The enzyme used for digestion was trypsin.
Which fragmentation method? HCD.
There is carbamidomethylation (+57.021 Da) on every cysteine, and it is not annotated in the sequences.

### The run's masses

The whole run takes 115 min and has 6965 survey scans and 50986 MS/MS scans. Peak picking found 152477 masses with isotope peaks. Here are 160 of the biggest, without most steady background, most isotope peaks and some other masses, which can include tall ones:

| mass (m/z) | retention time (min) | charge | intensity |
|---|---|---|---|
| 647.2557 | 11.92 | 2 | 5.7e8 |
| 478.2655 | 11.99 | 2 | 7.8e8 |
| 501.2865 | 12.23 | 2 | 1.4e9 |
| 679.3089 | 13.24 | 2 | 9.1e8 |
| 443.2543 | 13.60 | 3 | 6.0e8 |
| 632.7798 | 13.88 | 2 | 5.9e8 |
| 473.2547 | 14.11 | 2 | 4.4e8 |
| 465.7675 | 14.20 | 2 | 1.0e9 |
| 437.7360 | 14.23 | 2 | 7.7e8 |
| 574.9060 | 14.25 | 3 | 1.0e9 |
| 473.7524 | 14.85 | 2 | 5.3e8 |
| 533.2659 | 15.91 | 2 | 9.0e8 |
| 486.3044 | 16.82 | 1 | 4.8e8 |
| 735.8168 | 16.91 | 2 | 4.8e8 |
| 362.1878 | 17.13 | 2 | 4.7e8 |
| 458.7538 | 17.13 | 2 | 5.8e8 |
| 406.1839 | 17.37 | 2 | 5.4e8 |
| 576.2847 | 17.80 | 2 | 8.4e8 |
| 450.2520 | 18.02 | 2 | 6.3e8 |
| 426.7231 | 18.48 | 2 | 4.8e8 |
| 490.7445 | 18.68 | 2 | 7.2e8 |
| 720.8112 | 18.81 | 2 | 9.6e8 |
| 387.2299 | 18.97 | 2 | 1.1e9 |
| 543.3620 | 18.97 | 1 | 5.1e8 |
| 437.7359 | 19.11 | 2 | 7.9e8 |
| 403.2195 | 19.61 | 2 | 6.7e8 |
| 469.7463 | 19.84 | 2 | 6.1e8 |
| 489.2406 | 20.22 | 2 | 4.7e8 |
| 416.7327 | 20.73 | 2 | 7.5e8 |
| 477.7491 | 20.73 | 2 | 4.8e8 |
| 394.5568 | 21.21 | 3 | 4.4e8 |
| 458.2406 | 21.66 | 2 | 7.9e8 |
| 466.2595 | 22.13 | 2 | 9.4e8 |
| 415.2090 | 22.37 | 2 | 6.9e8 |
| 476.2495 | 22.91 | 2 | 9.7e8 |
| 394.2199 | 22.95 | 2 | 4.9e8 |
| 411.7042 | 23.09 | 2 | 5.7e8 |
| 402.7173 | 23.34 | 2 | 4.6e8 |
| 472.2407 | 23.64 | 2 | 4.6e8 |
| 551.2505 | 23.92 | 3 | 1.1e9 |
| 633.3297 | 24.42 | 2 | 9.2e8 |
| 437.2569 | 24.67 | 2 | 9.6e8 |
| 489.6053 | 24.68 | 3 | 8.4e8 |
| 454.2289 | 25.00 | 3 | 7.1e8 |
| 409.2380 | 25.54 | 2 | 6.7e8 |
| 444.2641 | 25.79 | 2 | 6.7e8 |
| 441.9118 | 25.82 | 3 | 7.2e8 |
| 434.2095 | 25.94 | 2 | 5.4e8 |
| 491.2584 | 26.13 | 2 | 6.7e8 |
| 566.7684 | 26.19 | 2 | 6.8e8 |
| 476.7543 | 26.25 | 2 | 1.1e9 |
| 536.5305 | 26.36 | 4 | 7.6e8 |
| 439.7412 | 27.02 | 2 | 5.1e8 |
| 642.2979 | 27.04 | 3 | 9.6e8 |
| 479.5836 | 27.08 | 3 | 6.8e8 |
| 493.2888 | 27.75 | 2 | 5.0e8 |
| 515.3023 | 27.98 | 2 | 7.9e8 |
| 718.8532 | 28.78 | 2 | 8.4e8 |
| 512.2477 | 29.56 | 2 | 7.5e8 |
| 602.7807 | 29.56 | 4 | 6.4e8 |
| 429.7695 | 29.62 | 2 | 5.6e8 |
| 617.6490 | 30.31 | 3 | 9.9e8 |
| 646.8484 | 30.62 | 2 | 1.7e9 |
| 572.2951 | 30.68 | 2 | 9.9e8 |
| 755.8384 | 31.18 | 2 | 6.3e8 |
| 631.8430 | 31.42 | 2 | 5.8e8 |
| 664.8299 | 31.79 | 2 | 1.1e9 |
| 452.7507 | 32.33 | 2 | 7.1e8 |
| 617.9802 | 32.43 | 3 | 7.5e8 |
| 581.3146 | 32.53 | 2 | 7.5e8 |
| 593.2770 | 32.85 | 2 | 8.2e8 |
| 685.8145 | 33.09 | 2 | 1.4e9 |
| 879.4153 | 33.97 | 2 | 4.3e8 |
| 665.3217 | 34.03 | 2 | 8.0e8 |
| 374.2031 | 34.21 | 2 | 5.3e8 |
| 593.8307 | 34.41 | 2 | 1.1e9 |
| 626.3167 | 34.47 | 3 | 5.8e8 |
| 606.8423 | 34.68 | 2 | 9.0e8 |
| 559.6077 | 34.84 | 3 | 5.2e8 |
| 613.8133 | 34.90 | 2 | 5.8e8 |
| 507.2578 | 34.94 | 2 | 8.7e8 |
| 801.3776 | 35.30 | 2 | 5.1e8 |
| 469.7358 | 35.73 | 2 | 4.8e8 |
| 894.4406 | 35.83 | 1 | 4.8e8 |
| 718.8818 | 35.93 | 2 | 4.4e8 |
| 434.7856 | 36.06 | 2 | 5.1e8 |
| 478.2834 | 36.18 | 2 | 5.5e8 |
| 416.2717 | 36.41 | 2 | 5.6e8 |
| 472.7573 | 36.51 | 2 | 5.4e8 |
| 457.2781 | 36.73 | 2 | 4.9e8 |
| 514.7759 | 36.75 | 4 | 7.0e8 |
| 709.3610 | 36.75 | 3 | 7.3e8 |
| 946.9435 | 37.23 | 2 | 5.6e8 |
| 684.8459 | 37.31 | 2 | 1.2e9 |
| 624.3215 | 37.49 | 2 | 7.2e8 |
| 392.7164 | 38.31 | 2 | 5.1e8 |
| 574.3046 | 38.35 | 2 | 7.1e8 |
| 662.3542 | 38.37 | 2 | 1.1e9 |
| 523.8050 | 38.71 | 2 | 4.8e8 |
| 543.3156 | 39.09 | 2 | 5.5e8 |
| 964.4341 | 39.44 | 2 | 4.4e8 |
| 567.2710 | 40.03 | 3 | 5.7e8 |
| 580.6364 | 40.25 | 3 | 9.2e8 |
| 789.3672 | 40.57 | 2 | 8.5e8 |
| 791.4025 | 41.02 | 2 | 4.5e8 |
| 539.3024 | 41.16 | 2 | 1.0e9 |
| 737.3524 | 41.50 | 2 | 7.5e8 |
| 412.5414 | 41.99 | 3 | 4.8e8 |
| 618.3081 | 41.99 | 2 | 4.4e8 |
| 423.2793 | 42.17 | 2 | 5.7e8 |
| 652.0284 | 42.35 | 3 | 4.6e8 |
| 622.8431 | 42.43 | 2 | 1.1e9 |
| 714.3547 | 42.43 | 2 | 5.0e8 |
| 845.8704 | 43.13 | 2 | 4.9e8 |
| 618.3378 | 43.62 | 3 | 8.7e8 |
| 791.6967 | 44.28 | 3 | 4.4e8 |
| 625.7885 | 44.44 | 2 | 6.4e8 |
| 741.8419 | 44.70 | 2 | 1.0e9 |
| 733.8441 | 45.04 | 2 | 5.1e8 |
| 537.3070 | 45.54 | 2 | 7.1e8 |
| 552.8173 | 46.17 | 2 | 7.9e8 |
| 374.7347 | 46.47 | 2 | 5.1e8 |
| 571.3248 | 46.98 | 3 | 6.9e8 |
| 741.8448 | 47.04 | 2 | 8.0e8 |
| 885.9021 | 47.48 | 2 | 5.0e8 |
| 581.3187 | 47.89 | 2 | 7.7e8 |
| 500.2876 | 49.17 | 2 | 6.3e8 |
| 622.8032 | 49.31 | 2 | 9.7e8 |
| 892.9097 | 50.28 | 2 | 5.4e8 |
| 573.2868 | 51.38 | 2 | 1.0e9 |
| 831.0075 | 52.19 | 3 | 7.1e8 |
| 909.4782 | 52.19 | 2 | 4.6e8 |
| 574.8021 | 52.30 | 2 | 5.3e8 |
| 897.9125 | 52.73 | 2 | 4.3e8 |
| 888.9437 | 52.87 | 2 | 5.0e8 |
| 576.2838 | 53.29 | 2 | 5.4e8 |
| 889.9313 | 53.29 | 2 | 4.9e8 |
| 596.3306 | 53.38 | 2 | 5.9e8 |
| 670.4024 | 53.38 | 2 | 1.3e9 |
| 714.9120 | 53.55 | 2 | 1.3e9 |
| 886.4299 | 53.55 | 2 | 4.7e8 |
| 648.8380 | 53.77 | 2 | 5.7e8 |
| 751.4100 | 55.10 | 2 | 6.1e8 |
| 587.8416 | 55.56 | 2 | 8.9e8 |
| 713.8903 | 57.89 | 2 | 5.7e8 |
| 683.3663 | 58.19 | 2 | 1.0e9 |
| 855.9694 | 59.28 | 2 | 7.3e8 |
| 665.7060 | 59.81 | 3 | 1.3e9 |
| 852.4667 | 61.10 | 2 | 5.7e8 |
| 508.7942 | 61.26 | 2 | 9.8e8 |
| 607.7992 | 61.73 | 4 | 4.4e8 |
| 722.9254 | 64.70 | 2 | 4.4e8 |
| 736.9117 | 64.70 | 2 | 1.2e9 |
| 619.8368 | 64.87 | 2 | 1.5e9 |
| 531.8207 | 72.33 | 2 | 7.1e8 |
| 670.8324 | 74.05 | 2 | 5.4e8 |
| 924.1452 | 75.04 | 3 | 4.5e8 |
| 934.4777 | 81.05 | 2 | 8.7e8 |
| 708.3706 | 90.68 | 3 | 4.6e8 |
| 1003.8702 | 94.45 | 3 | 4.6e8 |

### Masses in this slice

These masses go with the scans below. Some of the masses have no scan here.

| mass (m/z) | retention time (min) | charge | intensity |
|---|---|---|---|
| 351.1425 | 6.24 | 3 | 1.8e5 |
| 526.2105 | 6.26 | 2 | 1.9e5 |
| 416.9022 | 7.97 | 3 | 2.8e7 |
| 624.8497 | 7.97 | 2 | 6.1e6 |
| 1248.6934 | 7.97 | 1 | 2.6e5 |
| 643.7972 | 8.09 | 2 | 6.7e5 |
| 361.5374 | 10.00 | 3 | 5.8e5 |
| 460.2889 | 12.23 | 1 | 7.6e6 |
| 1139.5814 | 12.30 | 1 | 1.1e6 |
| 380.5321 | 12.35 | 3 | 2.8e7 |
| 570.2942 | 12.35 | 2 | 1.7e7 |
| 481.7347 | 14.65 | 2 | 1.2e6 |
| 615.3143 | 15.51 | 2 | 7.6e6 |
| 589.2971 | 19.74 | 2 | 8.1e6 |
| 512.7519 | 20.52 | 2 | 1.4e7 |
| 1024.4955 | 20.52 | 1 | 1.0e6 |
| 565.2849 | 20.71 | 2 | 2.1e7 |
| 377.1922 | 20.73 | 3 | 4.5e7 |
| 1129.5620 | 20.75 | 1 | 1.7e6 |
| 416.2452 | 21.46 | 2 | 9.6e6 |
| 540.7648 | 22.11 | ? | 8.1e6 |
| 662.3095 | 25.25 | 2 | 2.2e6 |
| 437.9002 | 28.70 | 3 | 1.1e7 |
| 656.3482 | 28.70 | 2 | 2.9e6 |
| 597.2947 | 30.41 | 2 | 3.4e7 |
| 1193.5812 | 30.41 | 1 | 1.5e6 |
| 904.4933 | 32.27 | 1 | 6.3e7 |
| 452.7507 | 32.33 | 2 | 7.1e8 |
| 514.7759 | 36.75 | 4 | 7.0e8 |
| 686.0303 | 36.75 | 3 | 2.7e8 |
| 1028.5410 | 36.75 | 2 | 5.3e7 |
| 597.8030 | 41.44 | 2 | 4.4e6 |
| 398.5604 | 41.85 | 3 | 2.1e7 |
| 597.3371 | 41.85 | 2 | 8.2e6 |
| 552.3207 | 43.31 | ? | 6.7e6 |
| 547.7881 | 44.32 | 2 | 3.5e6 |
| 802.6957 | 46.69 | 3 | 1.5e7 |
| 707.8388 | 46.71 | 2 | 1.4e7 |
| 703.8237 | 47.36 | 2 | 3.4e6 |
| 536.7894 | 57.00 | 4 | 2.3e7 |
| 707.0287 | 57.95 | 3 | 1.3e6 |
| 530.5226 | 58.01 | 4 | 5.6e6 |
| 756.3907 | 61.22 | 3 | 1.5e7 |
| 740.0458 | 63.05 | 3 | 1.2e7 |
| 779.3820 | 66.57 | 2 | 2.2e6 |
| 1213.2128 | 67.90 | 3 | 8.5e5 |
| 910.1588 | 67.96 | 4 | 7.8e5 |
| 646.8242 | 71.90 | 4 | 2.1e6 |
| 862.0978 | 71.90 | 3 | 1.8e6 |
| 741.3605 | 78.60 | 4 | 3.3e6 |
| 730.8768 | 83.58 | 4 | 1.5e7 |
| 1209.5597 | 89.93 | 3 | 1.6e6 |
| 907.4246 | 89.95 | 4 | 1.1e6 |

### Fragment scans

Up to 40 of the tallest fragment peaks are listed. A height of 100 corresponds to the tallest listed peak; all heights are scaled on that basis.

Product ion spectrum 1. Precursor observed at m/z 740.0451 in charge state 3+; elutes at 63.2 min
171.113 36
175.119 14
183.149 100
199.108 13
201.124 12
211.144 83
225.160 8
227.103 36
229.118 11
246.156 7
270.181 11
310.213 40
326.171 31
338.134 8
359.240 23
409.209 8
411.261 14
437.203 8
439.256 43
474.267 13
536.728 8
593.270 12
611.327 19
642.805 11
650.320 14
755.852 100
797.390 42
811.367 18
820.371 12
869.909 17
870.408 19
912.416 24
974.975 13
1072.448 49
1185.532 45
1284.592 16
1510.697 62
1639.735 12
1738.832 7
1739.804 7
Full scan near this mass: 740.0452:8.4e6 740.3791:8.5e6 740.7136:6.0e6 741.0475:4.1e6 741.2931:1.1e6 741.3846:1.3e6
Peak labels: no ion series assigned
Interpretation: no confident match

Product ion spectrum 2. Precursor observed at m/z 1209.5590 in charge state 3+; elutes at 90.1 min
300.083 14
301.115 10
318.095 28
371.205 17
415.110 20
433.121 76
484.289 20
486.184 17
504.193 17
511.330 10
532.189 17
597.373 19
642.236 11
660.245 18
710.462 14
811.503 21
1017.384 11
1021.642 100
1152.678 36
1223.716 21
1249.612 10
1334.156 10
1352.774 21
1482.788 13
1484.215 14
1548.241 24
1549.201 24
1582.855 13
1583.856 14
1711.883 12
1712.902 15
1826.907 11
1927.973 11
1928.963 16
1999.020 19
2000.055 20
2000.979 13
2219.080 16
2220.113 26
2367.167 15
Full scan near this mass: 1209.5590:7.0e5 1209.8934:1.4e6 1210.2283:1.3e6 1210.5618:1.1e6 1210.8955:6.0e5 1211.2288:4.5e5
Peak labels:
300.083 b3-H2O
301.115 int GDQ
318.095 b3
371.205 y3
415.110 b4-H2O
433.121 b4
484.289 y4
504.193 a5
511.330 y9++
532.189 b5
597.373 y5
642.236 b7-H2O
660.245 b7
710.462 y6
811.503 y7
1017.384 b11
1021.642 y9
1152.678 y10
1223.716 y11
1334.156 y24++
1352.774 y12
1484.215 y27++
1548.241 y29++
1582.855 y14
1583.856 y14 13C
1711.883 y15
1826.907 y16
1927.973 y17
1928.963 y17 13C
1999.020 y18
2219.080 y20
Interpretation: DSDDVGAGDQGIMFGYATDETEEAMPLTLLLSHK (0.99)

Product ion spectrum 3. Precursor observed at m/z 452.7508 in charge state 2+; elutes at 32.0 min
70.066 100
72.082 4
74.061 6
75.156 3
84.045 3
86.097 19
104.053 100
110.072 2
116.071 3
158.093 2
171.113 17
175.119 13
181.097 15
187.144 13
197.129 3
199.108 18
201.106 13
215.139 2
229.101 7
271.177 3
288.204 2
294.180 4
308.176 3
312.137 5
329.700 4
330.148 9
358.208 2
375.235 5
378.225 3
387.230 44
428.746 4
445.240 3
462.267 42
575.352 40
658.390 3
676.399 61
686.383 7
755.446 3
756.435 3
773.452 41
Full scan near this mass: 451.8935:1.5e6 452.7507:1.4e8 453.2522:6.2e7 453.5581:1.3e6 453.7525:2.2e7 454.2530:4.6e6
Peak labels:
70.066 imm P
74.061 imm T
86.097 imm L/I
104.053 imm M
158.093 y1-NH3
171.113 int PT-CO
175.119 y1
181.097 int PT-H2O
187.144 int TI-CO
197.129 int TI-H2O
199.108 int PT
201.106 a2
215.139 int TI
229.101 b2
271.177 y2-NH3
288.204 y2
312.137 b3-H2O
329.700 y6-H2O++
330.148 b3
358.208 y3-NH3
375.235 y3
378.225 y7-H2O++
387.230 y7++
445.240 y4-NH3
462.267 y4
575.352 y5
658.390 y6-H2O
676.399 y6
755.446 y7-H2O
773.452 y7
Interpretation: MPTISSIR (0.99)

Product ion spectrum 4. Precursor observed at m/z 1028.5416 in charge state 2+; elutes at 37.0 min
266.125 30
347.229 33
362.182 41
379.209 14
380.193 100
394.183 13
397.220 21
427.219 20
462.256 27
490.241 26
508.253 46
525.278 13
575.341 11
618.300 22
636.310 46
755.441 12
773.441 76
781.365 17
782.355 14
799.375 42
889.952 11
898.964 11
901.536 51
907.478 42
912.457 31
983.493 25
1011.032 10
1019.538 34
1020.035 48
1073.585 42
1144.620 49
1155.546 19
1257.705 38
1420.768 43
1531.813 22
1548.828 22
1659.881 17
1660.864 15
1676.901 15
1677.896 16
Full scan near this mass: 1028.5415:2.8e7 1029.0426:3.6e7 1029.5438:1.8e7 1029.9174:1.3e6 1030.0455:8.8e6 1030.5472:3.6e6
Peak labels:
266.125 int HQ
347.229 y3
362.182 b3-H2O
379.209 int LHQ
380.193 b3
394.183 int HQQ
427.219 int PTLD
462.256 y4
490.241 b4-H2O
508.253 b4
575.341 y5
618.300 b5-H2O
636.310 b5
773.441 y7
781.365 b6-H2O
782.355 b6-NH3
799.375 b6
898.964 y16-NH3++
901.536 y8
907.478 y16++
912.457 b7
983.493 b8
1019.538 precursor-H2O++
1020.035 precursor-NH3++
1073.585 y10
1144.620 y11
1155.546 b10
1257.705 y12
1420.768 y13
1531.813 y14-NH3
1548.828 y14
1676.901 y15
1677.896 y15 13C
Interpretation: ELHQQYLAGDKPTLDSLK (0.99)

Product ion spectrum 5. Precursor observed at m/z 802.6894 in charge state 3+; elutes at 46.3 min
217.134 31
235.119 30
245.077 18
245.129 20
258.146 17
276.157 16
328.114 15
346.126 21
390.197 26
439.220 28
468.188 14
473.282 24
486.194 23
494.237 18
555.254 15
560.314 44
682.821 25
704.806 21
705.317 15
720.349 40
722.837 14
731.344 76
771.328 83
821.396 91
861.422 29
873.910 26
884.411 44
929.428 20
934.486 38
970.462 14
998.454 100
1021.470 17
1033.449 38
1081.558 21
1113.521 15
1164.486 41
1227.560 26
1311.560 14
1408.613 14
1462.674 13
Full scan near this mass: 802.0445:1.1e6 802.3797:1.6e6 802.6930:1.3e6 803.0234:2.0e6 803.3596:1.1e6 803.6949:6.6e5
Peak labels:
258.146 y2-H2O
276.157 y2
390.197 y3
555.254 b5
560.314 y5
704.806 y12++
771.328 b7
884.411 b8
970.462 a9
998.454 b9
1033.449 y9
1164.486 y10
1311.560 y11
1408.613 y12
Interpretation: RPADDTDLNPFMDDNEAVNEK (0.99)
Probable second peptide in the scan: ADGIHPNGVCSTNFLTCSGGIAR [z=3] - y5 473.282, b5 494.237, y7 720.349, y8 821.396, b9 861.422, y9 934.486

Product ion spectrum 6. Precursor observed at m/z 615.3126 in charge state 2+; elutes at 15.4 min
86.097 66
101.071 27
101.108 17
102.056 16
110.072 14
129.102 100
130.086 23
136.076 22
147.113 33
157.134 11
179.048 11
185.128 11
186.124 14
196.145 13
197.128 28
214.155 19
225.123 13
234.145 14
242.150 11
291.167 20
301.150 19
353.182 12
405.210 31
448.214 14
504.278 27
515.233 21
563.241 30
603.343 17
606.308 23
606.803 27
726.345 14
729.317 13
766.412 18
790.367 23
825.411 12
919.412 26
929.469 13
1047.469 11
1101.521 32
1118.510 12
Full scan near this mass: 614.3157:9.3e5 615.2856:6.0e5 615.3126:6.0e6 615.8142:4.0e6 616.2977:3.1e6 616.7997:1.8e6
Peak labels:
101.108 a1
129.102 y1-H2O
130.086 y1-NH3
136.076 imm Y
147.113 y1
186.124 b2
234.145 y2
291.167 y3
301.150 b3
405.210 y4
504.278 y5
603.343 y6
606.308 precursor-H2O++
606.803 precursor-NH3++
726.345 b6
766.412 y7
825.411 b7
929.469 y8
1101.521 y10
Interpretation: KGDYYVVNGSK (0.99)
Probable second peptide in the scan: IAQENIDESGR [z=2] - b2 185.128, y4 448.214, y5 563.241, y7 790.367, y8 919.412, y9 1047.469, y10 1118.510

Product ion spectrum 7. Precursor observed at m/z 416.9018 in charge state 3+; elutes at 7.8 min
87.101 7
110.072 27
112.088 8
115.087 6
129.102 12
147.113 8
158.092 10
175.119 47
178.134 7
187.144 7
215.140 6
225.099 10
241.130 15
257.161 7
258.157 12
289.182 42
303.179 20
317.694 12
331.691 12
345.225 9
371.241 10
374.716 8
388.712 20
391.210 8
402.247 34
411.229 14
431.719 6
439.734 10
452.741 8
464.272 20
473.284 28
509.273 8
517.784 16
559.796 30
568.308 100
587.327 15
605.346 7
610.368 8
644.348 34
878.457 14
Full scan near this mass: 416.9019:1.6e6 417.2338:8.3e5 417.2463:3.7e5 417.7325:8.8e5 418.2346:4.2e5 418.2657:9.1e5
Peak labels:
110.072 imm H
112.088 imm R-NH3
158.092 y1-NH3
175.119 y1
187.144 a2
215.140 b2
257.161 y2-NH3
258.157 int TR
303.179 b5++
331.691 b6++
345.225 y3
371.241 b3
388.712 b7++
391.210 y8++
402.247 y4
411.229 precursor-NH3+++
439.734 y9++
452.741 b9++
473.284 y5
509.273 y10-NH3++
517.784 y10++
559.796 y11-NH3++
568.308 y11++
587.327 y6
605.346 b5
644.348 y7
878.457 y9
Interpretation: ITRPHGNAGAVR (0.99)

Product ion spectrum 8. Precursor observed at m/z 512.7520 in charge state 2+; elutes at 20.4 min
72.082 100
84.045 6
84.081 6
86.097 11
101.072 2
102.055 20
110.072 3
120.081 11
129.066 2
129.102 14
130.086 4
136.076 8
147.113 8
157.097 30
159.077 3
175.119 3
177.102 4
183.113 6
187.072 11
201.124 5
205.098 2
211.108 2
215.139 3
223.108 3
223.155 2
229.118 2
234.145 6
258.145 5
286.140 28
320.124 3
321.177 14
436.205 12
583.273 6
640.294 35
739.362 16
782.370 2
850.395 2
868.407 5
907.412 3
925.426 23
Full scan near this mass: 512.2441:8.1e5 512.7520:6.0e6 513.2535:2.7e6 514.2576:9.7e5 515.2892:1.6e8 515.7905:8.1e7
Peak labels:
72.082 imm V
84.045 imm E-H2O
84.081 imm K-NH3
102.055 imm E
120.081 imm F
129.102 a2
130.086 y1-NH3
147.113 y1
157.097 b2
159.077 int GE-CO
177.102 int GF-CO
187.072 int GE
201.124 int EV-CO
205.098 int GF
211.108 int EV-H2O
229.118 int EV
234.145 y2
258.145 a3
286.140 b3
320.124 int GFD
321.177 y3
436.205 y4
583.273 y5
640.294 y6
739.362 y7
850.395 y8-H2O
868.407 y8
907.412 y9-H2O
925.426 y9
Interpretation: VGEVGFDSSK (0.99)

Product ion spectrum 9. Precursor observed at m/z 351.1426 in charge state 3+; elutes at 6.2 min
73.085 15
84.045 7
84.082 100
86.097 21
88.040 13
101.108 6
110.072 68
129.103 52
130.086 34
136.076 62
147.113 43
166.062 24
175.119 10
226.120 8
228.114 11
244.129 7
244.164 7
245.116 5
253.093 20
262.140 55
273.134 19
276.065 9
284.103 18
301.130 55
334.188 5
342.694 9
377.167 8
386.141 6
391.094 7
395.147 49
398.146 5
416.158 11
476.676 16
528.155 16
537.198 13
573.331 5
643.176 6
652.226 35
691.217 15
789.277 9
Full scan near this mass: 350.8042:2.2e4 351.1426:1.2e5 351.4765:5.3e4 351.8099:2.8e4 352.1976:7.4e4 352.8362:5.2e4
Peak labels:
84.082 imm K-NH3
88.040 imm D
101.108 imm K
110.072 imm H
129.103 y1-H2O
130.086 y1-NH3
136.076 imm Y
147.113 y1
244.129 y2-H2O
245.116 y2-NH3
253.093 int HD
262.140 y2
273.134 int YH-CO
276.065 int DC
301.130 int YH
377.167 y3
386.141 y6-H2O++
391.094 int DCD
395.147 y6++
416.158 int YHD
476.676 y7++
528.155 int HDCD
537.198 y4
652.226 y5
789.277 y6
Interpretation: VYHDCDDK (0.99)

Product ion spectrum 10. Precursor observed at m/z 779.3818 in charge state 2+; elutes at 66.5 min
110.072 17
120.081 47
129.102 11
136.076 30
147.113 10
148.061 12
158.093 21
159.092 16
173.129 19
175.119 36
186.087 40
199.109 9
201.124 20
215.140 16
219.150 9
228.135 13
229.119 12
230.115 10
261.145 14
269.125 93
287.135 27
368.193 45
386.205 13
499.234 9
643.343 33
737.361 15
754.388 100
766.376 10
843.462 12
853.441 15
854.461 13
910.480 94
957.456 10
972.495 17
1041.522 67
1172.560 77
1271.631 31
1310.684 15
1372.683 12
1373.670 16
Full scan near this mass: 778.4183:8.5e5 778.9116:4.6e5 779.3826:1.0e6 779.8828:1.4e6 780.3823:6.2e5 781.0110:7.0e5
Peak labels:
120.081 imm F
158.093 a2
173.129 int TV-CO
175.119 y1
186.087 b2
199.109 int PT
201.124 int TV
269.125 b3-H2O
287.135 b3
368.193 b4-H2O
386.205 b4
499.234 b5-H2O
737.361 y6-NH3
754.388 y6
910.480 y8
1041.522 y9
1172.560 y10
1271.631 y11
1372.683 y12
Interpretation: NATVMMGVPTFFSR (0.99)

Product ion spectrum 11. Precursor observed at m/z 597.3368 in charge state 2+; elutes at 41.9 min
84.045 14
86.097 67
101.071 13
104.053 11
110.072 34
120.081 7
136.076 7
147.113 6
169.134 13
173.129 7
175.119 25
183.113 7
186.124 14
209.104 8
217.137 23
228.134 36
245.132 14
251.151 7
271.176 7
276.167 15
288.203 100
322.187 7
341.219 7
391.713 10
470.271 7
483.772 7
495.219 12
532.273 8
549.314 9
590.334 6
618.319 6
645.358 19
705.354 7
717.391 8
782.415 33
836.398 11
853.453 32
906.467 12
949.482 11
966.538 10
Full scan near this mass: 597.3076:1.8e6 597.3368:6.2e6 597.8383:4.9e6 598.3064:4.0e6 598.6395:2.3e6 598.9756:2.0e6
Peak labels:
84.045 imm E-H2O
86.097 imm L/I
101.071 a2
110.072 imm H
175.119 y1
209.104 int AH
228.134 b3
251.151 int HL
271.176 y2-NH3
288.203 y2
322.187 int LAH
341.219 b4
391.713 y6++
483.772 y8++
495.219 int HLED
532.273 y4
549.314 b6
645.358 y5
782.415 y6
853.453 y7
906.467 b9
966.538 y8
Interpretation: AGVLAHLEDIR (0.99)

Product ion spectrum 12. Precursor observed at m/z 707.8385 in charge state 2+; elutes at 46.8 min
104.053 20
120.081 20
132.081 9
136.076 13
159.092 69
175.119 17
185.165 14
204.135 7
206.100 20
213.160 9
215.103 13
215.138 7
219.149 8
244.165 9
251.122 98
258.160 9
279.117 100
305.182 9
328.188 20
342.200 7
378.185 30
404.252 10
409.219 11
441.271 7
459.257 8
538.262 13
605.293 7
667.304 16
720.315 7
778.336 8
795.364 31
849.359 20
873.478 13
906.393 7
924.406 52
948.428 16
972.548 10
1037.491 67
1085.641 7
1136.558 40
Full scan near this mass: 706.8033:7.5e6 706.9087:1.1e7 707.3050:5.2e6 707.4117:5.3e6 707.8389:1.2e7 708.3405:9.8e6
Peak labels:
104.053 imm M
120.081 imm F
136.076 imm Y
175.119 y1
185.165 int VL-CO
213.160 int VL
251.122 a2
279.117 b2
342.200 int VLE
378.185 b3
409.219 y3
538.262 y4
667.304 y5
778.336 y6-NH3
795.364 y6
906.393 y7-H2O
924.406 y7
1037.491 y8
1136.558 y9
Interpretation: MFVLEQEEYAR (0.99)

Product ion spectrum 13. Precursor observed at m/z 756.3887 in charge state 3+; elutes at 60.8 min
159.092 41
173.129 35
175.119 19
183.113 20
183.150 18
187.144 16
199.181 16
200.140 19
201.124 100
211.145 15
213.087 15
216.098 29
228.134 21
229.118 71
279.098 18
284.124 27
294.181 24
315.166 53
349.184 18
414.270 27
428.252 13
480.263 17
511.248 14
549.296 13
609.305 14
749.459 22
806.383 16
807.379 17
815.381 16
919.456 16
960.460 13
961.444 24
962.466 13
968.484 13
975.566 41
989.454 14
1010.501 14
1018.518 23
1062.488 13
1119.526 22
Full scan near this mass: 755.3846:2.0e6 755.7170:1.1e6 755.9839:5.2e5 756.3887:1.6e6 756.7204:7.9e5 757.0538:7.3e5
Peak labels:
173.129 a2
183.113 b2-H2O
201.124 b2
284.124 int PDA
315.166 b3
414.270 y4
428.252 b4
511.248 int PDALN
806.383 y16-H2O++
815.381 y16++
961.444 y9
968.484 y19-NH3++
1062.488 y10
1119.526 y11
Interpretation: SLNIPIPDALNGTTDSDEPAVK (0.90)

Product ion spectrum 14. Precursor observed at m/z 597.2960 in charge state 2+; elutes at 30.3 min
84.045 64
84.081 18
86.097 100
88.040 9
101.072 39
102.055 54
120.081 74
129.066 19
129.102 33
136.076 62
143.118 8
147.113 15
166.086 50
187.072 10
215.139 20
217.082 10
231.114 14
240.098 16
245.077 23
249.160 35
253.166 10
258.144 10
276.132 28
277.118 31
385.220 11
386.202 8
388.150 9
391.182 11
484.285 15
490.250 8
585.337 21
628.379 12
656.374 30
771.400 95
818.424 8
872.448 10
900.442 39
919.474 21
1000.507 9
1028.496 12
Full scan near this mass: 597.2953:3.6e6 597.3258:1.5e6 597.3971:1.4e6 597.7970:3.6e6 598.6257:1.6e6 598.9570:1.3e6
Peak labels:
84.045 imm E-H2O
86.097 imm L/I
88.040 imm D
101.072 imm Q
102.055 imm E
120.081 imm F
166.086 y1
187.072 int AD
217.082 int DE-CO
245.077 int DE
253.166 b2-NH3
276.132 y2-H2O
277.118 y2-NH3
385.220 b3
386.202 b7++
484.285 b4
585.337 b5
628.379 a6
656.374 b6
771.400 b7
872.448 a8
900.442 b8
1000.507 a9
1028.496 b9
Interpretation: IRDVTADEQF (0.99)

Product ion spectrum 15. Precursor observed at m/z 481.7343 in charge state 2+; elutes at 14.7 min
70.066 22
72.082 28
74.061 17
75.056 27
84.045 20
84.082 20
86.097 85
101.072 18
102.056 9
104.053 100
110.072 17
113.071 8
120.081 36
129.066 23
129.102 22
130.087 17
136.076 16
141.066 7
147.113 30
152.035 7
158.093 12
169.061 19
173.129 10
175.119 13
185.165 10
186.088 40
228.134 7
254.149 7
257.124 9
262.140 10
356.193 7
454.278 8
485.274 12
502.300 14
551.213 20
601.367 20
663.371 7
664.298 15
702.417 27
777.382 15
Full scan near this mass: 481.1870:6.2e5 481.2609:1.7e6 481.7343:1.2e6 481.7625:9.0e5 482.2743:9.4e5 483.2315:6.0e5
Peak labels:
84.045 imm E-H2O
84.082 imm K-NH3
86.097 imm L/I
101.072 imm Q
102.056 imm E
129.102 y1-H2O
130.087 y1-NH3
147.113 y1
158.093 a2
169.061 b2-NH3
186.088 b2
262.140 y2
551.213 y4
664.298 y5
777.382 y6
Interpretation: GQLICEDK (0.99)

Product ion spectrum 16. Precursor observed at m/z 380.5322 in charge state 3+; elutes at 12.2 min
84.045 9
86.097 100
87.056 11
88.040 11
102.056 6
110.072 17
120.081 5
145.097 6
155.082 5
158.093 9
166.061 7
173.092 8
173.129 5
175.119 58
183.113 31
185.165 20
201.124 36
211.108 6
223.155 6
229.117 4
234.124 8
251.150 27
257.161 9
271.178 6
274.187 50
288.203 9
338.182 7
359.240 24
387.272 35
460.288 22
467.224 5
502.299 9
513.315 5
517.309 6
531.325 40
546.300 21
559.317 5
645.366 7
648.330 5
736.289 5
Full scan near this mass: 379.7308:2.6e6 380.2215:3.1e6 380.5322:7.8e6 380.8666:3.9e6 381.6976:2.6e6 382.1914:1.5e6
Peak labels:
84.045 imm E-H2O
86.097 imm L/I
87.056 imm N
88.040 imm D
102.056 imm E
110.072 imm H
158.093 y1-NH3
175.119 y1
201.124 int DL-CO
223.155 a2
229.117 int DL
251.150 b2
257.161 y2-NH3
274.187 y2
338.182 b3
387.272 y3
467.224 b4
502.299 y4
559.317 y5
736.289 b7-NH3
Interpretation: LHSENGDLVR (0.99)

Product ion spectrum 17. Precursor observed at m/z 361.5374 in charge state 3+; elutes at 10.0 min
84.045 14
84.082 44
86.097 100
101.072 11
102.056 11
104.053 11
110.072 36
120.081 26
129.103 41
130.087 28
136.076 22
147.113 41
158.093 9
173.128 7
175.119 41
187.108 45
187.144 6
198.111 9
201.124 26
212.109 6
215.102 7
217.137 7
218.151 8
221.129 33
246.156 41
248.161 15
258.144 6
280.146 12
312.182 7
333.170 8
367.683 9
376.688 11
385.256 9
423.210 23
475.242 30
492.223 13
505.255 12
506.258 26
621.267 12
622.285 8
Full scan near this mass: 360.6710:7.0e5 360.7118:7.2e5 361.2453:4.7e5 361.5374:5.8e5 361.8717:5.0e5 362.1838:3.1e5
Peak labels:
84.045 imm E-H2O
84.082 imm K-NH3
86.097 imm L/I
102.056 imm E
110.072 imm H
129.103 y1-H2O
130.087 y1-NH3
147.113 y1
201.124 y2-NH3
212.109 b3++
218.151 y2
333.170 b5++
367.683 b6-H2O++
376.688 b6++
423.210 b3
Interpretation: REHLESIAK (0.99)

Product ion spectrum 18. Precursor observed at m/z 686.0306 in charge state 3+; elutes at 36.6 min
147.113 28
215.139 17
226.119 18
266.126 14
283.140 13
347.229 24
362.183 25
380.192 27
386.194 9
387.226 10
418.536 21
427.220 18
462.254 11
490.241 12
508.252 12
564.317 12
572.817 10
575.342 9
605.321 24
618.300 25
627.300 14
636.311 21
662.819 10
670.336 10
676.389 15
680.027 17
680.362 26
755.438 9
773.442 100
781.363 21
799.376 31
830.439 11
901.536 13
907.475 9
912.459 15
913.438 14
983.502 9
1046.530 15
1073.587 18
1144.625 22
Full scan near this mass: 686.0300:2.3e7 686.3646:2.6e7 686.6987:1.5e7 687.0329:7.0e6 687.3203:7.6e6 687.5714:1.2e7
The same neutral mass as scan 4, at another charge and at about the same time. The peaks in common include scan 4's y3, y4, y5, y7, y8, y10, y11 and y16++.
Peak labels:
147.113 y1
215.139 a2
266.126 int HQ
347.229 y3
362.183 b3-H2O
380.192 b3
387.226 y7++
427.220 int PTLD
462.254 y4
490.241 b4-H2O
508.252 b4
572.817 y11++
575.342 y5
605.321 y16+++
618.300 b5-H2O
636.311 b5
676.389 y6
680.027 precursor-H2O+++
680.362 precursor-H2O+++ 13C
755.438 y7-H2O
773.442 y7
781.363 b6-H2O
799.376 b6
830.439 y15-NH3++
901.536 y8
907.475 y16++
912.459 b7
983.502 b8
1073.587 y10
1144.625 y11
Interpretation: ELHQQYLAGDKPTLDSLK (0.99)

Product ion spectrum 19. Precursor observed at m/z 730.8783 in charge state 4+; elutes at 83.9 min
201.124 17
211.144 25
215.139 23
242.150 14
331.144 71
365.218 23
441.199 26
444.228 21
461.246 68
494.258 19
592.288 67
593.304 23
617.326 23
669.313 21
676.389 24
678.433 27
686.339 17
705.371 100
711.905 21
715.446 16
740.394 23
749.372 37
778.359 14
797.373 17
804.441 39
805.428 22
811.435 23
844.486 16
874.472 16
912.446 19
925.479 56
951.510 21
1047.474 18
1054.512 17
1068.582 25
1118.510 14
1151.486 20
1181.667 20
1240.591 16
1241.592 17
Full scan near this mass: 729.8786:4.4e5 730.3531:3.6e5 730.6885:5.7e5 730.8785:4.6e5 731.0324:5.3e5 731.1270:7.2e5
Peak labels:
242.150 int AGL
676.389 y12++
711.905 y13++
715.446 y6
749.372 b7
844.486 y7
912.446 b8
925.479 y16-NH3++
1054.512 b10
1068.582 y9
1181.667 y10
1240.591 b11
1241.592 b11 13C
Interpretation: GHACPILYAAWEEAGLLSHEQVLSLR (0.90)

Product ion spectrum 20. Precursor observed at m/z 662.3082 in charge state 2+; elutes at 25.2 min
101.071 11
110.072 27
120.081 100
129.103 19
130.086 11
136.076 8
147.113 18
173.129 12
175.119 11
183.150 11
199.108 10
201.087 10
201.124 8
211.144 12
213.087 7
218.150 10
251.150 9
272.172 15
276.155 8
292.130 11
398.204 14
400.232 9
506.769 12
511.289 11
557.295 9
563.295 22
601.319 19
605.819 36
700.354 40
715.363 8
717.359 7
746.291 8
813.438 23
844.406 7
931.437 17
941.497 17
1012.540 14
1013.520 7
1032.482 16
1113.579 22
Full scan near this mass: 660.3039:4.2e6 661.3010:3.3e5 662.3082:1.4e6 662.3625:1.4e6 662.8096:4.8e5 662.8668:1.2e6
Peak labels:
120.081 imm F
129.103 y1-H2O
130.086 y1-NH3
147.113 y1
276.155 y2
292.130 b3
601.319 y5
715.363 y6
844.406 y7
931.437 y8
1032.482 y9
Interpretation: SGFTSENPDIEK (0.99)
Probable second peptide in the scan: LPTAQIHYQPR [z=2] - y1 175.119, b2 211.144, y2 272.172, y3 400.232, b5 511.289, y4 563.295, y5 700.354, y6 813.438, y7 941.497, y8 1012.540, y9 1113.579

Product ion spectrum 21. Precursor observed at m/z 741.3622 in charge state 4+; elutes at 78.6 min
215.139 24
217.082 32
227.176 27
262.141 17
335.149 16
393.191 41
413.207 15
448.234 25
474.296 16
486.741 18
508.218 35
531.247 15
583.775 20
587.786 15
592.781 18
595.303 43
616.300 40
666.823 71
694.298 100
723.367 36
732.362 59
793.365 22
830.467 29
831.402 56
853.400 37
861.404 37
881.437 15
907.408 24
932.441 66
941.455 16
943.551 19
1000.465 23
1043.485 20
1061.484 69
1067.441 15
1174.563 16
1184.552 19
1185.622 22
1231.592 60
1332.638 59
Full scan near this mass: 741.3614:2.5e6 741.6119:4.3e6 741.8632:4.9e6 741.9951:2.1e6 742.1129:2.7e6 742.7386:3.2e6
Peak labels:
215.139 int IT
217.082 int SE
335.149 y2
448.234 y3
531.247 y8++
587.786 y9++
592.781 b11-H2O++
595.303 y4
616.300 y10++
666.823 y11++
723.367 y12++
732.362 y5
831.402 y14++
853.400 b8
861.404 y6
932.441 y7
1000.465 b9
1061.484 y8
1174.563 y9
1231.592 y10
1332.638 y11
Interpretation: AACQTAHIFTTVSEITGLEAEHFLCR (0.99)

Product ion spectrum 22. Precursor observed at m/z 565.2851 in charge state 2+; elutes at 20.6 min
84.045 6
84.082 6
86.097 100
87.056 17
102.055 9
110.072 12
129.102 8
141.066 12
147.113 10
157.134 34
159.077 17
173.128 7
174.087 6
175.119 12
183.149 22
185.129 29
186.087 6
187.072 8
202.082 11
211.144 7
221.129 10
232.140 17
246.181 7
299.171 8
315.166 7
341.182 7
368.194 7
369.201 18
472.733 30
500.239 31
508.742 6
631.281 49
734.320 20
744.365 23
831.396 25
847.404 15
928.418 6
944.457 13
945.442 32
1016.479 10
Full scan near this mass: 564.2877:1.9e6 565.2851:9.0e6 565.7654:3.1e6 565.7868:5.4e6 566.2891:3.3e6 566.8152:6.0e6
Peak labels:
86.097 imm L/I
87.056 imm N
110.072 imm H
157.134 a2
174.087 int NS-CO
175.119 y1
185.129 b2
186.087 int AN
202.082 int NS
232.140 y2
299.171 b3
315.166 int NSL
368.194 b4-H2O
369.201 y3
500.239 y4
508.742 y9++
631.281 y5
744.365 y6
831.396 y7
928.418 y8-NH3
945.442 y8
1016.479 y9
Interpretation: LANSLMMHGR (0.99)

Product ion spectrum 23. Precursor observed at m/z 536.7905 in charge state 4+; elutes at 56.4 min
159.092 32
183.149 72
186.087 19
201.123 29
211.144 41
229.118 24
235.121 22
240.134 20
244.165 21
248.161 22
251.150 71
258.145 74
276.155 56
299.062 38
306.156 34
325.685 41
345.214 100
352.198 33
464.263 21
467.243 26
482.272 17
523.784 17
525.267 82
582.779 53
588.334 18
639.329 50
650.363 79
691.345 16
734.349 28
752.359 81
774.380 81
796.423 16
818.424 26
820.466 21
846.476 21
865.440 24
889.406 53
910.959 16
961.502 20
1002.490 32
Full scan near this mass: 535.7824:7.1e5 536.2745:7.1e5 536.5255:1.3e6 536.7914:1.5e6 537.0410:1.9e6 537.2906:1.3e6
Peak labels:
183.149 a2
211.144 b2
248.161 y2
306.156 int PAH
325.685 y6++
345.214 y3
464.263 y4-H2O
482.272 y4
523.784 b10++
650.363 y6
691.345 b13++
774.380 y14-NH3++
796.423 b15++
818.424 y15++
820.466 y8
910.959 y17++
Interpretation: LPLGQATIDHFMGLPAHPTK (0.99)

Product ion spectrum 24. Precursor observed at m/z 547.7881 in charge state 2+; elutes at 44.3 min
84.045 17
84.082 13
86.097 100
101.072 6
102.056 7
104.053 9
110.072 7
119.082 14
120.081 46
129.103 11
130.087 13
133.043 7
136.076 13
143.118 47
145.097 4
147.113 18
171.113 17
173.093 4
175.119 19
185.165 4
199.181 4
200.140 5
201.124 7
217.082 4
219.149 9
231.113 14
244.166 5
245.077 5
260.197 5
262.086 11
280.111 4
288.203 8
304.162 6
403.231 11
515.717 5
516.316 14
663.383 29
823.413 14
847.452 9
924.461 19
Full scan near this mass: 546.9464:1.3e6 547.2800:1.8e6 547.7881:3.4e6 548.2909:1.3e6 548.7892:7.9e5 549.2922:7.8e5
Peak labels:
84.045 imm E-H2O
86.097 imm L/I
102.056 imm E
120.081 imm F
133.043 imm C(cam)
143.118 a2
171.113 b2
175.119 y1
244.166 a3
262.086 int TC
304.162 y2
403.231 y3
516.316 y4
663.383 y5
823.413 y6
924.461 y7
Interpretation: GITCFIVER (0.99)

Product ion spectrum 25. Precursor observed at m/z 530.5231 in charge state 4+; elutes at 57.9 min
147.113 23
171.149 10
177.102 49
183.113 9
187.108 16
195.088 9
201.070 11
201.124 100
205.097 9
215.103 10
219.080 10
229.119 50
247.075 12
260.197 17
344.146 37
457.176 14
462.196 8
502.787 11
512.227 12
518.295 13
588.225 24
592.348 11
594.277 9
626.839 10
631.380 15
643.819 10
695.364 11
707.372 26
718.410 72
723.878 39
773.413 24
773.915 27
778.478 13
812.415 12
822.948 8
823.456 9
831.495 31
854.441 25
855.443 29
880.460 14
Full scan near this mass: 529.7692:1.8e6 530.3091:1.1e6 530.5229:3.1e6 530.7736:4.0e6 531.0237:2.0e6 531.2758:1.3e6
Peak labels:
147.113 y1
219.080 a2
247.075 b2
260.197 y2
344.146 int DLD
457.176 b4-H2O
518.295 y4-NH3
626.839 y10++
695.364 y11++
723.878 y12++
773.413 y13++
773.915 y13++ 13C
822.948 y14++
823.456 y14++ 13C
880.460 y15++
Interpretation: MDLDVVGHYSRPDVFQLK (0.99)

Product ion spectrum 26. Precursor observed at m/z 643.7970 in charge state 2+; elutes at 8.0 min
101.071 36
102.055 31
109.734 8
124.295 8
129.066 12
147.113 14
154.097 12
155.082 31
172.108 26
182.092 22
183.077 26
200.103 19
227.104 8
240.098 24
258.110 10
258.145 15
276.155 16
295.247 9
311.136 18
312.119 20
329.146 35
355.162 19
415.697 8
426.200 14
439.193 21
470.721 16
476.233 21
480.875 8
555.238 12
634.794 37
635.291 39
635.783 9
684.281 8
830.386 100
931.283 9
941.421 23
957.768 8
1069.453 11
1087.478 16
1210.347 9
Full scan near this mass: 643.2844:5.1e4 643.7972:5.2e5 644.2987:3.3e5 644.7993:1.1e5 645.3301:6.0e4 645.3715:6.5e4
Peak labels:
101.071 a1
102.055 imm E
147.113 y1
172.108 a2
182.092 b2-H2O
183.077 b2-NH3
200.103 b2
227.104 int PE
240.098 int EQ-H2O
258.110 int EQ
258.145 y2-H2O
276.155 y2
311.136 b3-H2O
312.119 b3-NH3
329.146 b3
355.162 int EQP
415.697 y7++
426.200 int AEQP
439.193 b4-H2O
470.721 y8-H2O++
476.233 y4
555.238 int PEQAE
634.794 precursor-H2O++
635.291 precursor-NH3++
684.281 int PEQAEE
830.386 y7
941.421 y8-NH3
1087.478 y9
Interpretation: QAEQPEQAEEK (0.99)

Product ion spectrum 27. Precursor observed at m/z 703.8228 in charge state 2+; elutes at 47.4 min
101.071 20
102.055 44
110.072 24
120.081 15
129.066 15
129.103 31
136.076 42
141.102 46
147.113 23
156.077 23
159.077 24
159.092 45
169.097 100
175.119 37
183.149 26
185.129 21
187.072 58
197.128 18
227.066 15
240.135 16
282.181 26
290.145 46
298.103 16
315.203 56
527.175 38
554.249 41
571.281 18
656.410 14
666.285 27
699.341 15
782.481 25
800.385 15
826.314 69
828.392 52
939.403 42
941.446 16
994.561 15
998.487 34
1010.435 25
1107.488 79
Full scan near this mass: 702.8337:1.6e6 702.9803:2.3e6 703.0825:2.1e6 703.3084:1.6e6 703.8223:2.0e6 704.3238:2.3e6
Peak labels:
102.055 imm E
120.081 imm F
159.077 a2
175.119 y1
187.072 b2
282.181 int LPA
290.145 y2
554.249 y9++
666.285 y5
826.314 y6
939.403 y7
1010.435 y8
1107.488 y9
Interpretation: GELPAICFNDDR (0.99)
Probable second peptide in the scan: RLDGEQEIGVETPIGTVPAK [z=3] - y1 147.113, y3 315.203, b5 571.281, b6 699.341, y8 782.481, b7 828.392, b9 998.487

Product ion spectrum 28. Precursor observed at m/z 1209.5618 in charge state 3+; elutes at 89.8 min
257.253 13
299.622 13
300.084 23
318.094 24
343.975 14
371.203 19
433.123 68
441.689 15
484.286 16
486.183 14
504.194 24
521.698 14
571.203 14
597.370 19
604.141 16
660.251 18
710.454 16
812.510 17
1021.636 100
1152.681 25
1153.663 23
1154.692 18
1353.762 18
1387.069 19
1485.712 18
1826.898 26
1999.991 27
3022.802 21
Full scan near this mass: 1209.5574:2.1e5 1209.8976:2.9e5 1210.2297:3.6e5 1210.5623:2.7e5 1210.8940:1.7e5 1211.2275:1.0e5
The same precursor as scan 2 and at about the same time. Recurring here: scan 2's b7, y3, y4, y5, y6, y9, y10 and y16.
Peak labels:
300.084 b3-H2O
318.094 b3
371.203 y3
433.123 b4
484.286 y4
571.203 b6-H2O
597.370 y5
660.251 b7
710.454 y6
1021.636 y9
1152.681 y10
1826.898 y16
Interpretation: DSDDVGAGDQGIMFGYATDETEEAMPLTLLLSHK (0.90)

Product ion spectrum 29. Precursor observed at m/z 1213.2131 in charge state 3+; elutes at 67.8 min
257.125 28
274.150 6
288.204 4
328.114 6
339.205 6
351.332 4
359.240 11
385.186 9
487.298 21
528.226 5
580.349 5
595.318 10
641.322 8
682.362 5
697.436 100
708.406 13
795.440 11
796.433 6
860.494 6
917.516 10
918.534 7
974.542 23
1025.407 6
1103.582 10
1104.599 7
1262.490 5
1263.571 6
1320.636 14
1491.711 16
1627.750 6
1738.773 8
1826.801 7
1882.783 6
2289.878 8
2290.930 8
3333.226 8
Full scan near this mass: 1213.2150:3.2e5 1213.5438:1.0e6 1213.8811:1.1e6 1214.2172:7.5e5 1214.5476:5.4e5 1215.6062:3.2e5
Peak labels:
257.125 b3
288.204 y2
328.114 int PDD
339.205 int QPI
359.240 y3
385.186 b4
487.298 y4
595.318 b6
697.436 y6
708.406 b7
795.440 b8
860.494 y7
917.516 y8
974.542 y9
1103.582 y10
1320.636 y12
1491.711 y14
1738.773 y16
1882.783 y18
2289.878 y21
Interpretation: GAQQPIISPDDLLSCCGSSCGNGCEGGYPIQALR (0.99)

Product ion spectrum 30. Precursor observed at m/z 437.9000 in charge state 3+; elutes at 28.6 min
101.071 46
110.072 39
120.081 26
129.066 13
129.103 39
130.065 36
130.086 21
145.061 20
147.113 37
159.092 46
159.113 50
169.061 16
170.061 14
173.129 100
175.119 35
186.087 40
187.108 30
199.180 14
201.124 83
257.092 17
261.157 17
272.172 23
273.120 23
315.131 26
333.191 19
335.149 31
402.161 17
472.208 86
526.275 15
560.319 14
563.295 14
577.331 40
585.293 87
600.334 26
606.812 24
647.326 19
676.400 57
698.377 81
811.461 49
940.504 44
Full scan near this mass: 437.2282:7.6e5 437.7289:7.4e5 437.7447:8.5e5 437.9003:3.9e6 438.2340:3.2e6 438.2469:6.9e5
Peak labels:
101.071 imm Q
110.072 imm H
145.061 int SG
159.113 a2
175.119 y1
186.087 int GQ
187.108 b2
273.120 int SGQ
315.131 int GQE
335.149 y2
402.161 int SGQE
472.208 y3
526.275 y8-NH3++
563.295 y9++
585.293 y4
606.812 y10++
698.377 y5
811.461 y6
940.504 y7
Interpretation: VSGQELLIHCR (0.99)

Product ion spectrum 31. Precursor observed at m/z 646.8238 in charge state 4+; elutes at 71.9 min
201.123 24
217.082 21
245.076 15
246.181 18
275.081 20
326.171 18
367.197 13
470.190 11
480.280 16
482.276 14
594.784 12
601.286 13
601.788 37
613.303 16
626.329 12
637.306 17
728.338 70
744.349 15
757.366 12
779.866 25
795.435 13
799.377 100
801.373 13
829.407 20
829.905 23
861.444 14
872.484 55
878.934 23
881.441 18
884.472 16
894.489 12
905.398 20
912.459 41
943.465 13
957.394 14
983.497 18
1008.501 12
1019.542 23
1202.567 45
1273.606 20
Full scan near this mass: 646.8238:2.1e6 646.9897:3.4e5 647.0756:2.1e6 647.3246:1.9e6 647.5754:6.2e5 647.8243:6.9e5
Peak labels:
201.123 int SI
246.181 y2
326.171 int PDI
482.276 b4
601.788 y10++
637.306 y11++
728.338 b6
799.377 b7
905.398 y7
912.459 b8
983.497 b9
1202.567 y10
1273.606 y11
Interpretation: RPDIMDALAQSIAPSIYEHDDVK (0.90)

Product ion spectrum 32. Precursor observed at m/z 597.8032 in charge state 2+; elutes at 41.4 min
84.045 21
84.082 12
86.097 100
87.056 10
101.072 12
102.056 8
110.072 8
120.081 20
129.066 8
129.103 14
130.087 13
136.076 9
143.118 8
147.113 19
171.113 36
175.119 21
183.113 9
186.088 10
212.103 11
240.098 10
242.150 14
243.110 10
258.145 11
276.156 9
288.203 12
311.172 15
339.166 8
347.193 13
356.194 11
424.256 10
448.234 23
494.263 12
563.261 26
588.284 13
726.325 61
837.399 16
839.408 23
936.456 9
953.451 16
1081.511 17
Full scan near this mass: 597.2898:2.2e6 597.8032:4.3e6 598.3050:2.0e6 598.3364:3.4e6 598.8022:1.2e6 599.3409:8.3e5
Peak labels:
86.097 imm L/I
87.056 imm N
101.072 int GA-CO
129.066 int GA
136.076 imm Y
143.118 a2
171.113 b2
175.119 y1
186.088 int AN
242.150 b3
243.110 int GAN
288.203 y2
339.166 b4-NH3
356.194 b4
448.234 y3
563.261 y4
726.325 y5
839.408 y6
953.451 y7
1081.511 y9
Interpretation: LGANLYDCIR (0.99)

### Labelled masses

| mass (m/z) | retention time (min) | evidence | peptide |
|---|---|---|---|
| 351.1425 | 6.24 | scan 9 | VYHDCDDK |
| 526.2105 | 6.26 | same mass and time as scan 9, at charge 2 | VYHDCDDK |
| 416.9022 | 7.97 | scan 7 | ITRPHGNAGAVR |
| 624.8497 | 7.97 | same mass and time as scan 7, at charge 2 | ITRPHGNAGAVR |
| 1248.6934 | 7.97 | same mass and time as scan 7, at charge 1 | ITRPHGNAGAVR |
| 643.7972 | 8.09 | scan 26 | QAEQPEQAEEK |
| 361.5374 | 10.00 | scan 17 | REHLESIAK |
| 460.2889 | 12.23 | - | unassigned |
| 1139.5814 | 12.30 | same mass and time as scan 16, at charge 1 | LHSENGDLVR |
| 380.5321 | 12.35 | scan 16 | LHSENGDLVR |
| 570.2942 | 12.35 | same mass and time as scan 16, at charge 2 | LHSENGDLVR |
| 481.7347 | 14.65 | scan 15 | GQLICEDK |
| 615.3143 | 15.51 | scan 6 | KGDYYVVNGSK |
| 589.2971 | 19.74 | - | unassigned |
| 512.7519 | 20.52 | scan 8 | VGEVGFDSSK |
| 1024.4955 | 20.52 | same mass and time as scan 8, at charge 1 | VGEVGFDSSK |
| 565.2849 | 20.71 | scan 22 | LANSLMMHGR |
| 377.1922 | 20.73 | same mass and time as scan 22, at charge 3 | LANSLMMHGR |
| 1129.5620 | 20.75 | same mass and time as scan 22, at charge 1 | LANSLMMHGR |
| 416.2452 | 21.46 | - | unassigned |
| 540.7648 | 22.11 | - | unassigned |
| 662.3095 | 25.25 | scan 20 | SGFTSENPDIEK |
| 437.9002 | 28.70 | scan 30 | VSGQELLIHCR |
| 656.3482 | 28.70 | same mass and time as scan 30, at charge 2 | VSGQELLIHCR |
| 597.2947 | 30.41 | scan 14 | IRDVTADEQF |
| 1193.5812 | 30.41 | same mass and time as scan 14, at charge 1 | IRDVTADEQF |
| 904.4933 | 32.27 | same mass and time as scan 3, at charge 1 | MPTISSIR |
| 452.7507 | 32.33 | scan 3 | MPTISSIR |
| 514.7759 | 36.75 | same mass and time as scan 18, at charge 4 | ELHQQYLAGDKPTLDSLK |
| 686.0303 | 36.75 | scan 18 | ELHQQYLAGDKPTLDSLK |
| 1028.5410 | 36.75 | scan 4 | ELHQQYLAGDKPTLDSLK |
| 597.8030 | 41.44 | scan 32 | LGANLYDCIR |
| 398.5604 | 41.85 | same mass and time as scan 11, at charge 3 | AGVLAHLEDIR |
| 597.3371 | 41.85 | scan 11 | AGVLAHLEDIR |
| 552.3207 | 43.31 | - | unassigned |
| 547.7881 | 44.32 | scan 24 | GITCFIVER |
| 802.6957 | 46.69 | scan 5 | RPADDTDLNPFMDDNEAVNEK |
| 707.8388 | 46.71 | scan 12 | MFVLEQEEYAR |
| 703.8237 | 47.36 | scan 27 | GELPAICFNDDR |
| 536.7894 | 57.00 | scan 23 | LPLGQATIDHFMGLPAHPTK |
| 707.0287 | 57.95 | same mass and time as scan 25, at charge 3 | MDLDVVGHYSRPDVFQLK |
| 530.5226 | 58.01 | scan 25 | MDLDVVGHYSRPDVFQLK |
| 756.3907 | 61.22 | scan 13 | SLNIPIPDALNGTTDSDEPAVK |
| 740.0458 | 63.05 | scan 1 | unassigned |
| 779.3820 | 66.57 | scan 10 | NATVMMGVPTFFSR |
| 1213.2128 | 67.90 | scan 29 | GAQQPIISPDDLLSCCGSSCGNGCEGGYPIQALR |
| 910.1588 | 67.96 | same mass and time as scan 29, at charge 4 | GAQQPIISPDDLLSCCGSSCGNGCEGGYPIQALR |
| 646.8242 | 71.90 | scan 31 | RPDIMDALAQSIAPSIYEHDDVK |
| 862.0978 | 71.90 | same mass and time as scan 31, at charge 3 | RPDIMDALAQSIAPSIYEHDDVK |
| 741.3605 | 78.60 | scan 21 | AACQTAHIFTTVSEITGLEAEHFLCR |
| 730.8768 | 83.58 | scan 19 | GHACPILYAAWEEAGLLSHEQVLSLR |
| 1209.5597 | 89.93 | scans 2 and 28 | DSDDVGAGDQGIMFGYATDETEEAMPLTLLLSHK |
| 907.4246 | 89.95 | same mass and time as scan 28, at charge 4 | DSDDVGAGDQGIMFGYATDETEEAMPLTLLLSHK |